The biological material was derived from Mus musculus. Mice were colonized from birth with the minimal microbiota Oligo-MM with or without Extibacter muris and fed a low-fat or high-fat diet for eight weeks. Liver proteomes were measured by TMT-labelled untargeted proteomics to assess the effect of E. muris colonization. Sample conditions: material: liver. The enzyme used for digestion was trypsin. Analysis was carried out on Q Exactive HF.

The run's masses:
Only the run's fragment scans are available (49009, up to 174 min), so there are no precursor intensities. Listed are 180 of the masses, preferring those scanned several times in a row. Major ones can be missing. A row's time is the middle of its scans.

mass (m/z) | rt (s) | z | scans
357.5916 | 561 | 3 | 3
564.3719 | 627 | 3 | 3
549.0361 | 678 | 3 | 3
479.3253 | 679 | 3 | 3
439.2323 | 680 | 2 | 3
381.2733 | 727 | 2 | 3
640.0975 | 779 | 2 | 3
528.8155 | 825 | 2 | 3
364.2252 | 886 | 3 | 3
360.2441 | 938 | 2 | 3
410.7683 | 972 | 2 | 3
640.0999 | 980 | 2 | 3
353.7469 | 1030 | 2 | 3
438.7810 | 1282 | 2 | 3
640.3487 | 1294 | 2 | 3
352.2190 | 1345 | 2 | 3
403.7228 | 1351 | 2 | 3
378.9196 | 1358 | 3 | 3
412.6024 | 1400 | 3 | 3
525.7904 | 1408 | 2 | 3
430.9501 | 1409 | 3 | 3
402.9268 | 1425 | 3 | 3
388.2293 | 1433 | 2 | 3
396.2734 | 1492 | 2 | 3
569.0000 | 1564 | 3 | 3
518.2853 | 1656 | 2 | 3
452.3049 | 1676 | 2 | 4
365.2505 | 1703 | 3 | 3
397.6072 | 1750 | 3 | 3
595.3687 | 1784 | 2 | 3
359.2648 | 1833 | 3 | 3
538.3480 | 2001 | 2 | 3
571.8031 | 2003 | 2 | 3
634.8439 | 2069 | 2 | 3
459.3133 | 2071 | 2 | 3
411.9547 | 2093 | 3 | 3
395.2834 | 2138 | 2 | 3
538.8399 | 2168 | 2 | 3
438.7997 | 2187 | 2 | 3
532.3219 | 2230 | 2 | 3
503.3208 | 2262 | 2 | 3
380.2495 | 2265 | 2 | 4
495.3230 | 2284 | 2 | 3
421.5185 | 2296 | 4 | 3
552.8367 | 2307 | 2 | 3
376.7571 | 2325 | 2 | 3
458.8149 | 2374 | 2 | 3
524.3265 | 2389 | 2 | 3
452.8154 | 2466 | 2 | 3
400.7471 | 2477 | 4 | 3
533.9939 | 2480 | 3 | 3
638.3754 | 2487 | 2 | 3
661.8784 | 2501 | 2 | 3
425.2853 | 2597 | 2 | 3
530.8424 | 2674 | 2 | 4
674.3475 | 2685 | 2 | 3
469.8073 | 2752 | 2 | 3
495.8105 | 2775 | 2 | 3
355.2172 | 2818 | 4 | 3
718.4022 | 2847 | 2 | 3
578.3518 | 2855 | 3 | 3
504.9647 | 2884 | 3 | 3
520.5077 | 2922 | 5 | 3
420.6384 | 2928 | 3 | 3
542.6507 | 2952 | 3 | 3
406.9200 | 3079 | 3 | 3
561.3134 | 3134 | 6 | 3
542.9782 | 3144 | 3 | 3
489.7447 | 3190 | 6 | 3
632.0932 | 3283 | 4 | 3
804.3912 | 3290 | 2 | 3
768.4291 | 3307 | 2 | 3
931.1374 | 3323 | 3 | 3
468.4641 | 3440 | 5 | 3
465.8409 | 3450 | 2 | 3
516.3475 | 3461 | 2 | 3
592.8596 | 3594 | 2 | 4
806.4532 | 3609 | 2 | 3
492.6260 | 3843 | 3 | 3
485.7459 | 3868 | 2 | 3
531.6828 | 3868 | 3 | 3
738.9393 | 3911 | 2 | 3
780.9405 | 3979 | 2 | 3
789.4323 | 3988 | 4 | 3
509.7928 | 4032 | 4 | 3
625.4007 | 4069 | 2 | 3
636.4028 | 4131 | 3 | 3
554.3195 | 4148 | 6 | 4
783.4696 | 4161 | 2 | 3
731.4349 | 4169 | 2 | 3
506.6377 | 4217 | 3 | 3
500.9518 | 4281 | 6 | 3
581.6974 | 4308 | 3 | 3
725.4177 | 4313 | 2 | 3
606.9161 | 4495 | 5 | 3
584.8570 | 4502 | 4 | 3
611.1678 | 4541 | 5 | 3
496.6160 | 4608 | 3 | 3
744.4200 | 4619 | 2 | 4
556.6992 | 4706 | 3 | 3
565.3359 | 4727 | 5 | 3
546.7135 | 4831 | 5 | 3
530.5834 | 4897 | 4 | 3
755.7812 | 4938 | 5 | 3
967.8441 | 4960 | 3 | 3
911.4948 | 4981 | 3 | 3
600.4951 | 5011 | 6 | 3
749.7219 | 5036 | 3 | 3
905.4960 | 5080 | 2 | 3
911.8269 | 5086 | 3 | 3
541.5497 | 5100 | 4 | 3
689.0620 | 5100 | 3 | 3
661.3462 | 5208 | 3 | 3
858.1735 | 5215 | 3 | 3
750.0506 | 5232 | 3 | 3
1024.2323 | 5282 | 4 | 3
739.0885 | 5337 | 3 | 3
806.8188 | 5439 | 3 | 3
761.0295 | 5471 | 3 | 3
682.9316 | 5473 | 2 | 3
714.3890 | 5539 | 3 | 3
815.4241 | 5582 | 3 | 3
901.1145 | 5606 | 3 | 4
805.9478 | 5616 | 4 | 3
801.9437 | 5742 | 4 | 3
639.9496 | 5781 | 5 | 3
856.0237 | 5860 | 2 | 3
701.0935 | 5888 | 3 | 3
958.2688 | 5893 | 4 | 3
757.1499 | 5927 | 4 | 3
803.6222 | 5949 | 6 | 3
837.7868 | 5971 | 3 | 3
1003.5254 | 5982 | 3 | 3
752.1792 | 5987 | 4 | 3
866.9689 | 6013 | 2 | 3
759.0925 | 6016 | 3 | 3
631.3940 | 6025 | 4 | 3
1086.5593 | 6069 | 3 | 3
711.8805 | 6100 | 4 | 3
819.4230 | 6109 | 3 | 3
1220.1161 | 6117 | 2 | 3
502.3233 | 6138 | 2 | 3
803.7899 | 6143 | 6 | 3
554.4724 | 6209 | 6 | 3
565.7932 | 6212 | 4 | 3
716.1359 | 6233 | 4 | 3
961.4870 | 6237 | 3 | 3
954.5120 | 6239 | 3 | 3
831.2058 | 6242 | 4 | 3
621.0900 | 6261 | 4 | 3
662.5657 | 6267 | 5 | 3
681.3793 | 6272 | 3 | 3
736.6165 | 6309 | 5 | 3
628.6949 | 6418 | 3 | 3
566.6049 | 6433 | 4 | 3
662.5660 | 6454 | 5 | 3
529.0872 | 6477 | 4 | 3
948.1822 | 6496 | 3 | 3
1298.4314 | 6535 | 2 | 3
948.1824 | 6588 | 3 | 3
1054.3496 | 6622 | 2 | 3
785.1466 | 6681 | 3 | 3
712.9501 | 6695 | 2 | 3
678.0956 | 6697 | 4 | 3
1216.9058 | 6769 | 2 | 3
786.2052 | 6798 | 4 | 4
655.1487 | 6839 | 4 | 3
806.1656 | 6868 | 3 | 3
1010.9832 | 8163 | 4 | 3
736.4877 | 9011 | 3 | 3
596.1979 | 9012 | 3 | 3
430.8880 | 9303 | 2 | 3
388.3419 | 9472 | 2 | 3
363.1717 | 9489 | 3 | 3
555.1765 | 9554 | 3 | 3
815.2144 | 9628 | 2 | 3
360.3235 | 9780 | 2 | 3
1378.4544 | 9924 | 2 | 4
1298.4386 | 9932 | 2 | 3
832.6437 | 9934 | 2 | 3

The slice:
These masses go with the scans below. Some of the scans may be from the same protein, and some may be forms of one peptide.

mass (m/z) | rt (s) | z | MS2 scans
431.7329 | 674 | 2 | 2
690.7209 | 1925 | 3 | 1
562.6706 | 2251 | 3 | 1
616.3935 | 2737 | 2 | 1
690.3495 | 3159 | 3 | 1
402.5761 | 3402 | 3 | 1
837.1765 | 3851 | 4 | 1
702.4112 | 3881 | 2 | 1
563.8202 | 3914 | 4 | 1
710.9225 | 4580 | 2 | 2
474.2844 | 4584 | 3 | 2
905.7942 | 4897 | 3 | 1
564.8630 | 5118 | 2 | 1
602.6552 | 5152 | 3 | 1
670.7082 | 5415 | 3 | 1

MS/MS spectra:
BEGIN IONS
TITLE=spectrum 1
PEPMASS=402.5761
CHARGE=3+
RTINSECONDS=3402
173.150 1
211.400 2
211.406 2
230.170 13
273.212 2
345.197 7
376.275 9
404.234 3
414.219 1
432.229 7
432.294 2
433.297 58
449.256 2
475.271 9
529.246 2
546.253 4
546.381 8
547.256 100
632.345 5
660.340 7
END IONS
Top candidate: [+229.1629]-DSDILGK[+229.1629]
Probability: 99%
Protein: 10 kDa heat shock protein, mitochondrial (Hspe1, Q64433)
Annotated peaks:
y1	376.275
y2	433.297
y3	546.381
b1	345.197
b2	432.229
b3	547.256
b4	660.340
b2-18	414.219
b3-18	529.246
a2	404.234
a4	632.345
whole tag	230.170

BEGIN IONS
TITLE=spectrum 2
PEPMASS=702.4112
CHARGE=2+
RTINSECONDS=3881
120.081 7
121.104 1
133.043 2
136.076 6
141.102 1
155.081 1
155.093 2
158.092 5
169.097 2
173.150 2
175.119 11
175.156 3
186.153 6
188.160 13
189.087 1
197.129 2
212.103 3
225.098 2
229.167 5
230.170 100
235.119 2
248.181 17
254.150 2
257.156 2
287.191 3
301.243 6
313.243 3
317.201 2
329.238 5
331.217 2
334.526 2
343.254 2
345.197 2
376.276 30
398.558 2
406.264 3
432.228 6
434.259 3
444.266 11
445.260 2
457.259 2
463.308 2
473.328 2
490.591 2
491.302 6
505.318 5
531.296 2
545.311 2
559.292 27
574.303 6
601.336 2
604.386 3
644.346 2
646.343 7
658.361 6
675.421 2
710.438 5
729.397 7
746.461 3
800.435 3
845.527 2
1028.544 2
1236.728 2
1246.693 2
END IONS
Top candidate: [+229.1629]-VDDVAALDK[+229.1629]
Probability: 99%
Protein: Glycogen phosphorylase, liver form (Pygl, Q9ET01)
Annotated peaks:
y1	376.276
y2	491.302
y3	604.386
y4	675.421
y5	746.461
y6	845.527
b1	329.238
b2	444.266
b3	559.292
b4	658.361
b5	729.397
b6	800.435
b8	1028.544
a1	301.243
a3	531.296
whole tag	230.170

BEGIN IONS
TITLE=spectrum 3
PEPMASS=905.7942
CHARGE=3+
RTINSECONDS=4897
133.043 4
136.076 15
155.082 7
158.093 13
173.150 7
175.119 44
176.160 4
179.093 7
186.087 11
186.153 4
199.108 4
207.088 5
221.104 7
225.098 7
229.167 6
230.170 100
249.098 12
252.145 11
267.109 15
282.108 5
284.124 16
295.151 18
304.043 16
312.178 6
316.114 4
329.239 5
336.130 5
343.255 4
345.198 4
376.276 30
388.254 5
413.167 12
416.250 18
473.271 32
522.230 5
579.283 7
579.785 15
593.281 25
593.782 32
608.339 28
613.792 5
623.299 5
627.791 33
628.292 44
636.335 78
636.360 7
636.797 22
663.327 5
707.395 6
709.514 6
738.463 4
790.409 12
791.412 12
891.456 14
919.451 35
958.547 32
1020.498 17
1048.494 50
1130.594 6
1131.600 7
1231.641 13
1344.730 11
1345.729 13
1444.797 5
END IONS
Top candidate: [+229.1629]-WGYPGEEHSVLTGDGYILSIHR
Probability: 99%
Protein: Lysosomal acid lipase/cholesteryl ester hydrolase (Lipa, Q9Z0M5)
Annotated peaks:
y1	175.119
y2	312.178
y6	738.463
y8	958.547
y10	1130.594
y11	1231.641
y12	1344.730
b1	416.250
b2	473.271
b3	636.335
b5	790.409
b6	919.451
b7	1048.494
b8(2+)	593.281
b9(2+)	636.797
y1-17	158.093
y2-17	295.151
b9-18(2+)	627.791
a1	388.254
a3	608.339
a6	891.456
a7	1020.498
int. PG	155.082
int. HS-18	207.088
int. HS	225.098
int. EH-18	249.098
int. EH	267.109
int. PGE	284.124
int. GEE	316.114
int. PGEE	413.167
Imm-Y	136.076
whole tag	230.170
b8(2+) iso1	593.782
b9-18(2+) iso1	628.292
b5 iso1	791.412
y10 iso1	1131.600
y12 iso1	1345.729

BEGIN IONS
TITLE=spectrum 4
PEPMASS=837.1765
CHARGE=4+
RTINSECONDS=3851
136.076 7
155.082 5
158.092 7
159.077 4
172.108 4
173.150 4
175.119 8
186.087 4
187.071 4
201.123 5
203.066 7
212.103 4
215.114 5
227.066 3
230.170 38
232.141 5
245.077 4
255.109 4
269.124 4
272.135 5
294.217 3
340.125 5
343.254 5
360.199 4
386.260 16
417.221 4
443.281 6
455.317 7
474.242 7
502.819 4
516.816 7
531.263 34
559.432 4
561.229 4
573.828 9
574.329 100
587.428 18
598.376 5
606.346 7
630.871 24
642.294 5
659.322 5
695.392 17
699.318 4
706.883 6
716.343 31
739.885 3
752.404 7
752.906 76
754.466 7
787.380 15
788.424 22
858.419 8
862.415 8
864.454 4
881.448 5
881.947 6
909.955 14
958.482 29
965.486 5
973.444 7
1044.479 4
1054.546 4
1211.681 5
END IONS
Top candidate: no confident match

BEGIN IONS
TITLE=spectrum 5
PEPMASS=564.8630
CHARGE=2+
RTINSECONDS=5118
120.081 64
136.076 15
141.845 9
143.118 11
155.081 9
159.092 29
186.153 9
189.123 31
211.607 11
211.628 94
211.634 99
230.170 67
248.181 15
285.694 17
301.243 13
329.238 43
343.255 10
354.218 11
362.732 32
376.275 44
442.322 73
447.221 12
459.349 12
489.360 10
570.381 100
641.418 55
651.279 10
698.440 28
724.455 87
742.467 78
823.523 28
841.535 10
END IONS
Top candidate: [+229.1629]-VLQATVVAV
Probability: 99%
Protein: 10 kDa heat shock protein, mitochondrial (Hspe1, Q64433)
Annotated peaks:
y2	189.123
b1	329.238
b2	442.322
b3	570.381
b4	641.418
b5	742.467
b6	841.535
b5-18	724.455
b6-18	823.523
a1	301.243
whole tag	230.170

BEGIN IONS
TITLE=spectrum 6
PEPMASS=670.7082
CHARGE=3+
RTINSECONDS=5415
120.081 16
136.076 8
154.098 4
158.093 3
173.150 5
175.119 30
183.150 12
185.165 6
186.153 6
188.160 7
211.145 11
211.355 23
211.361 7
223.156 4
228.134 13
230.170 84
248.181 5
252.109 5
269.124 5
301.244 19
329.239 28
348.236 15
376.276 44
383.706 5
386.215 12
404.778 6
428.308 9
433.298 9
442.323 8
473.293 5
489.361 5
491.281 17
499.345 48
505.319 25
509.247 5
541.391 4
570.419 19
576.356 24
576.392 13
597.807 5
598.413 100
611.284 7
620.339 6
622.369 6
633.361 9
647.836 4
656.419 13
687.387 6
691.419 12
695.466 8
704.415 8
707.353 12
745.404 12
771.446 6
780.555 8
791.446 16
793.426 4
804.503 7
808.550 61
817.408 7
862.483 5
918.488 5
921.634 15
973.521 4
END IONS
Top candidate: [+229.1629]-VVLDDK[+229.1629]DYFLFR + a sodium ion in place of a proton (+21.982 Da) (site open)
Probability: 90%
Protein: 10 kDa heat shock protein, mitochondrial (Hspe1, Q64433)
Annotated peaks:
y1	175.119
y5	745.404
y7(2+)	620.339
b1	329.239
b2	428.308
b3	541.391
b4	656.419
b5	771.446
b7(2+)	633.361
y1-17	158.093
a1	301.244
Imm-F	120.081
Imm-Y	136.076
whole tag	230.170

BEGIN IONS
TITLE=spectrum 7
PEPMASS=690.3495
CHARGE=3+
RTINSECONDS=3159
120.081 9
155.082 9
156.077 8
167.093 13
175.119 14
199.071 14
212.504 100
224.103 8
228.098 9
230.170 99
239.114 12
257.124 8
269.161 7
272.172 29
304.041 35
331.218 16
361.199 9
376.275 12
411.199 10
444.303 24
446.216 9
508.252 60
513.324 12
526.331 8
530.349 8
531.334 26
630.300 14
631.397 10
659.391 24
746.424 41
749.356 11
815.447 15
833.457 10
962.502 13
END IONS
Top candidate: [+229.1629]-TLSQSSESGTLPSGPPGHT
Probability: 99%
Protein: Protein NDRG2 (Ndrg2, Q9QYG0)
Annotated peaks:
y2	257.124
y4	411.199
y5	508.252
y8	749.356
b1	331.218
b2	444.303
b3	531.334
b4	659.391
b5	746.424
b6	833.457
b7	962.502
y2-18	239.114
b3-18	513.324
b6-18	815.447
a4	631.397
whole tag	230.170

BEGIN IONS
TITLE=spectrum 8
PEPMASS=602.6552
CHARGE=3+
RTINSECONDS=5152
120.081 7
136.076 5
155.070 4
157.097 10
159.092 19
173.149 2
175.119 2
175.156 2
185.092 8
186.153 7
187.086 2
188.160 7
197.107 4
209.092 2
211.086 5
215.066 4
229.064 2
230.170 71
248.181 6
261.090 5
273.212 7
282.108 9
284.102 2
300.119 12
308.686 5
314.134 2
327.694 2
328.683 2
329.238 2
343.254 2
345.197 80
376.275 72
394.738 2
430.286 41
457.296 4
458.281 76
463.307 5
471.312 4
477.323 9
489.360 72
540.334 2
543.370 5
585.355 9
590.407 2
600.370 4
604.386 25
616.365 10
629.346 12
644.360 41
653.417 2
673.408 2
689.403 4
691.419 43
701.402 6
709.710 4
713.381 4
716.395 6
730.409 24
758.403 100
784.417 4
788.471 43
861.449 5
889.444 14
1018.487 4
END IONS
Top candidate: [+229.1629]-DIWNMEPSDLK[+229.1629]
Probability: 99%
Protein: Glycogen phosphorylase, liver form (Pygl, Q9ET01)
Annotated peaks:
y1	376.275
y2	489.360
y3	604.386
y4	691.419
y5	788.471
y5(2+)	394.738
b1	345.197
b2	458.281
b3	644.360
b4	758.403
b5	889.444
b6	1018.487
y4-18	673.408
a2	430.286
a3	616.365
a4	730.409
a5	861.449
int. PS-28	157.097
int. PS	185.092
int. ME	261.090
int. PSD-18	282.108
int. PSD	300.119
int. EPS	314.134
Imm-W	159.092
whole tag	230.170

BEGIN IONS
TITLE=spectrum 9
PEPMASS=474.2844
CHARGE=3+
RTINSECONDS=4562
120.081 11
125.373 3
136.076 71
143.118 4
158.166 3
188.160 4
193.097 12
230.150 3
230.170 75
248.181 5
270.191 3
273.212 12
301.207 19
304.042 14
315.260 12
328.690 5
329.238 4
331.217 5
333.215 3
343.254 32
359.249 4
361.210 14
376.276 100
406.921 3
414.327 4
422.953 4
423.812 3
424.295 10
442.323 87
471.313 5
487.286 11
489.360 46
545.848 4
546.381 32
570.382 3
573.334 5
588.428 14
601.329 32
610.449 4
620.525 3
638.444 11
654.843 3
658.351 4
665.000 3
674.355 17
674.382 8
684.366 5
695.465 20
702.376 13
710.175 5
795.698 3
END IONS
Top candidate: [+229.1629]-AWNTMVLK[+229.1629]
Probability: 99%
Protein: Glycogen phosphorylase, liver form (Pygl, Q9ET01)
Annotated peaks:
y1	376.276
y2	489.360
y3	588.428
b1	301.207
b2	487.286
b3	601.329
b4	702.376
y1-17	359.249
b4-18	684.366
a1	273.212
a3	573.334
a4	674.382
whole tag	230.170

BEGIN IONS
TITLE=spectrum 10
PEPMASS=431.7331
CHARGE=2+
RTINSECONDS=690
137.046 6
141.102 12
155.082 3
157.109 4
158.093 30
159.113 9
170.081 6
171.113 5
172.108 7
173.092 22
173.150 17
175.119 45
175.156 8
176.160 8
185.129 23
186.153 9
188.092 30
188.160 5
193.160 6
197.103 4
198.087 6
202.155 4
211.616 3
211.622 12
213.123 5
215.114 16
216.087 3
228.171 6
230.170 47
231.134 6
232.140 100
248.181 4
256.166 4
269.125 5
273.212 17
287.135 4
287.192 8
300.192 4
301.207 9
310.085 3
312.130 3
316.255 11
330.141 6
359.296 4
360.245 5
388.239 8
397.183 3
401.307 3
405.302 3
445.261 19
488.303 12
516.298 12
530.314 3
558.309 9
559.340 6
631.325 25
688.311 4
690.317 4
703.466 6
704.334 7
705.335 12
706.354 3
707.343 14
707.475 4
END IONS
Top candidate: [+229.1629]-GTGADGR
Probability: 98%
Protein: ER membrane protein complex subunit 10 (Emc10, Q3TAS6)
Annotated peaks:
y1	175.119
y2	232.140
b1	287.192
b2	388.239
b3	445.261
b4	516.298
b5	631.325
y1-18	157.109
y1-17	158.093
y2-17	215.114
y3-17	330.141
a2	360.245
a4	488.303
whole tag	230.170

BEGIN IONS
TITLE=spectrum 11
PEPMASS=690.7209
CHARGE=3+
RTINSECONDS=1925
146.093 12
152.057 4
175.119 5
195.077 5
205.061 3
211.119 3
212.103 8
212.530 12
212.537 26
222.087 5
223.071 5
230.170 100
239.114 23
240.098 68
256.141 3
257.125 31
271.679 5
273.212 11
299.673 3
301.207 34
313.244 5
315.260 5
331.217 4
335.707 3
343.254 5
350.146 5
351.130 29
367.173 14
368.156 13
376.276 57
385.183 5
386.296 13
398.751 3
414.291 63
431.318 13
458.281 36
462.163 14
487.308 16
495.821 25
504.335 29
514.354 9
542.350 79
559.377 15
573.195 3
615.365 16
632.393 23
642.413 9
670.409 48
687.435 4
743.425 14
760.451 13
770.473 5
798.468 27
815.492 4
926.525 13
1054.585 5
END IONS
Top candidate: [+229.1629]-ALQQQQQQQQQQK[+229.1629]
Probability: 99%
Protein: GRB10-interacting GYF protein 2 (Gigyf2, Q6Y7W8)
Annotated peaks:
y1	376.276
y2	504.335
y3	632.393
y4	760.451
b1	301.207
b2	414.291
b3	542.350
b4	670.409
b5	798.468
b6	926.525
b7	1054.585
y2-17	487.308
y3-17	615.365
y4-17	743.425
a1	273.212
a2	386.296
a3	514.354
a4	642.413
a5	770.473
int. QQ	257.125
int. QQQ	385.183
whole tag	230.170

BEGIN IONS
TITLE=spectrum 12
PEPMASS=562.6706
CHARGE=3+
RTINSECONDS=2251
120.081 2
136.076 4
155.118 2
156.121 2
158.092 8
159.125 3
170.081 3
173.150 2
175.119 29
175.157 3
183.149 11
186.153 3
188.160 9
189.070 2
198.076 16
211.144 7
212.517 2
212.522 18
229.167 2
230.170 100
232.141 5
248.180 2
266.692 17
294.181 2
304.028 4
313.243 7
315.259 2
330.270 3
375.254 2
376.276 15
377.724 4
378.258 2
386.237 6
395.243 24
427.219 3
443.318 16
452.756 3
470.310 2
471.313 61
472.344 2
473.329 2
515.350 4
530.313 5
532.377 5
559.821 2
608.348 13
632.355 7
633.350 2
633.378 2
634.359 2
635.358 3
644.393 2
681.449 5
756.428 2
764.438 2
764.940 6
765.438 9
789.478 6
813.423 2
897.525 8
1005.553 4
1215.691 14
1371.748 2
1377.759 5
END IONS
Top candidate: [+42.0106]-AK[+229.1629]PLTDQEK[+229.1629]R
Probability: 99%
Protein: Glycogen phosphorylase, liver form (Pygl, Q9ET01)
Annotated peaks:
y1	175.119
y2	532.377
y2(2+)	266.692
y4	789.478
y4(2+)	395.243
y5(2+)	452.756
y6	1005.553
y7(2+)	559.821
y8	1215.691
y8(2+)	608.348
b2	471.313
b4	681.449
b6	897.525
y1-17	158.092
y2-17	515.350
y3-17	644.393
y4-18(2+)	386.237
a2	443.318
int. PL-28	183.149
int. PL	211.144
int. PLTD	427.219
whole tag	230.170

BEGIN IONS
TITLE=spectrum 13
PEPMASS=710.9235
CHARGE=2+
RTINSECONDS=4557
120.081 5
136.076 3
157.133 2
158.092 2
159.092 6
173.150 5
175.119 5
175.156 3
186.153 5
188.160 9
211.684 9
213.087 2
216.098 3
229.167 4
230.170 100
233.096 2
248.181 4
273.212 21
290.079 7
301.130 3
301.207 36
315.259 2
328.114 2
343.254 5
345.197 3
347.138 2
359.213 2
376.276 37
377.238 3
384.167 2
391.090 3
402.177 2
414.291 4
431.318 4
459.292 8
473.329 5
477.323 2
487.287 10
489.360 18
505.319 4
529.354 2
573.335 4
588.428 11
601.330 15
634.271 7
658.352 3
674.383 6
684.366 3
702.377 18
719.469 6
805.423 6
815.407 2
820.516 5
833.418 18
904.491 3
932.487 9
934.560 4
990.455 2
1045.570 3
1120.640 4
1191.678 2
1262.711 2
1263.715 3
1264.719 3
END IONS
Same neutral mass as scan 9, in a different charge state and at about the same time. Recurring here: that scan's b1, b2, b3, b4, y1, y2 and y3.
Top candidate: [+229.1629]-AWNTMVLK[+229.1629]
Probability: 99%
Protein: Glycogen phosphorylase, liver form (Pygl, Q9ET01)
Annotated peaks:
y1	376.276
y2	489.360
y3	588.428
y4	719.469
y5	820.516
y6	934.560
y7	1120.640
b1	301.207
b2	487.287
b3	601.330
b4	702.377
b5	833.418
b6	932.487
b7	1045.570
b4-18	684.366
b5-18	815.407
a1	273.212
a2	459.292
a3	573.335
a4	674.383
a5	805.423
a6	904.491
int. NT	216.098
int. TM	233.096
int. WN	301.130
int. NTM	347.138
int. WNT-18	384.167
int. WNT	402.177
Imm-W	159.092
whole tag	230.170

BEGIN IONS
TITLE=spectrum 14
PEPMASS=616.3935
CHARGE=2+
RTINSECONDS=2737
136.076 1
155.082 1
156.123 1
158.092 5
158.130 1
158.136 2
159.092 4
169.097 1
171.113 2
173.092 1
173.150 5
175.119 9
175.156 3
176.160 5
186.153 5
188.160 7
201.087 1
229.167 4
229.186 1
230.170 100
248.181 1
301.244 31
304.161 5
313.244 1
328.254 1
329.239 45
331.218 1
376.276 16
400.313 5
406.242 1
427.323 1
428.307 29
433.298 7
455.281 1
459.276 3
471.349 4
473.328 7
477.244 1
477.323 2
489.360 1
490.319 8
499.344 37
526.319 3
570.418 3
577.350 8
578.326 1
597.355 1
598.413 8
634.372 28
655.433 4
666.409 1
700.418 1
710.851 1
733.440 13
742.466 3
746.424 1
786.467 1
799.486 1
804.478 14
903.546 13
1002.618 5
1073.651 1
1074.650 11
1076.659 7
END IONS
Top candidate: [+229.1629]-VVAVGSGGK[+229.1629]
Probability: 99%
Protein: 10 kDa heat shock protein, mitochondrial (Hspe1, Q64433)
Annotated peaks:
y1	376.276
y2	433.298
y3	490.319
y4	577.350
y5	634.372
y6	733.440
y7	804.478
y8	903.546
b1	329.239
b2	428.307
b3	499.344
b4	598.413
b5	655.433
b6	742.466
b7	799.486
y7-18	786.467
a1	301.244
a2	400.313
a3	471.349
a4	570.418
int. VA	171.113
whole tag	230.170

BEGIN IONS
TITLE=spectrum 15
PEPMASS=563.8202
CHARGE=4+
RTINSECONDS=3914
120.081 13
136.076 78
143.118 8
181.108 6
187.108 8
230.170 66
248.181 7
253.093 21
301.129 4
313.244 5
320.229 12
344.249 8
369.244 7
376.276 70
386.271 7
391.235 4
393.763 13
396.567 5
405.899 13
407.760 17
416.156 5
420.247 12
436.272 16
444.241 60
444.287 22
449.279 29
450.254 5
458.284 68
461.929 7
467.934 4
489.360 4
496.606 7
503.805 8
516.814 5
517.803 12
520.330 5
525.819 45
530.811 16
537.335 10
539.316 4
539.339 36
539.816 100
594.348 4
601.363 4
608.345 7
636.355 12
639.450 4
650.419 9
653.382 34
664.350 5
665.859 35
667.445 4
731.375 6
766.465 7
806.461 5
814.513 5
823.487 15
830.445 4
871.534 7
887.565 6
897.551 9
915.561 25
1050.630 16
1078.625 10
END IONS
Top candidate: [+229.1629]-RPAIFTYHDVGLNYK[+229.1629]
Probability: 99%
Protein: Protein NDRG2 (Ndrg2, Q9QYG0)
Annotated peaks:
y1	376.276
y2	539.339
y3	653.382
y4	766.465
y5	823.487
b1	386.271
b4	667.445
b5	814.513
b5(2+)	407.760
b6	915.561
b6(2+)	458.284
b7	1078.625
b7(2+)	539.816
b8(2+)	608.345
b8(3+)	405.899
b9(2+)	665.859
b9(3+)	444.241
y3-17	636.355
y5-17	806.461
b3-17	537.335
b4-17	650.419
b6-18	897.551
b6-18(2+)	449.279
b7-18(2+)	530.811
a4	639.450
a6	887.565
a7	1050.630
int. HD	253.093
int. YH	301.129
int. YHD	416.156
Imm-F	120.081
Imm-Y	136.076
whole tag	230.170

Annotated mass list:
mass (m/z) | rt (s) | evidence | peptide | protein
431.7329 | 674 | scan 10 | [+229.1629]-GTGADGR | Emc10
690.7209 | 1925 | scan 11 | [+229.1629]-ALQQQQQQQQQQK[+229.1629] | Gigyf2
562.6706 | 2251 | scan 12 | [+42.0106]-AK[+229.1629]PLTDQEK[+229.1629]R | Pygl
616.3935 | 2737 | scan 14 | [+229.1629]-VVAVGSGGK[+229.1629] | Hspe1
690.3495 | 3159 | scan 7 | [+229.1629]-TLSQSSESGTLPSGPPGHT | Ndrg2
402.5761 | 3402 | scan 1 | [+229.1629]-DSDILGK[+229.1629] | Hspe1
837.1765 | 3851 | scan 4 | no label | -
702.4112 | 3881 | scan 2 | [+229.1629]-VDDVAALDK[+229.1629] | Pygl
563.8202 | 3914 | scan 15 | [+229.1629]-RPAIFTYHDVGLNYK[+229.1629] | Ndrg2
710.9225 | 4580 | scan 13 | [+229.1629]-AWNTMVLK[+229.1629] | Pygl
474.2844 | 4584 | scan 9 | [+229.1629]-AWNTMVLK[+229.1629] | Pygl
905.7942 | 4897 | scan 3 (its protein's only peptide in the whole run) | [+229.1629]-WGYPGEEHSVLTGDGYILSIHR | Lipa (rests on one peptide)
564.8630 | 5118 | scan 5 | [+229.1629]-VLQATVVAV | Hspe1
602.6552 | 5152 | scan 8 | [+229.1629]-DIWNMEPSDLK[+229.1629] | Pygl
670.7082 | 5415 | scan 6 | [+229.1629]-VVLDDK[+229.1629]DYFLFR and a sodium ion in place of a proton (+21.982 Da), position not fixed by the fragments | Hspe1

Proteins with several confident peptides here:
- Scans 1, 5, 6 and 14: 4 peptides of 10 kDa heat shock protein, mitochondrial (Hspe1, Q64433). These scans cover residues 41-54 and 81-99 of its 102 residues.
- Scans 2, 8, 9, 12 and 13: 4 peptides of Glycogen phosphorylase, liver form (Pygl, Q9ET01). These scans cover residues 2-11, 716-724, 797-804 and 824-834 of its 850 residues.
- Scans 7 and 15: 2 peptides of Protein NDRG2 (Ndrg2, Q9QYG0). These scans cover residues 62-76 and 348-366 of its 371 residues.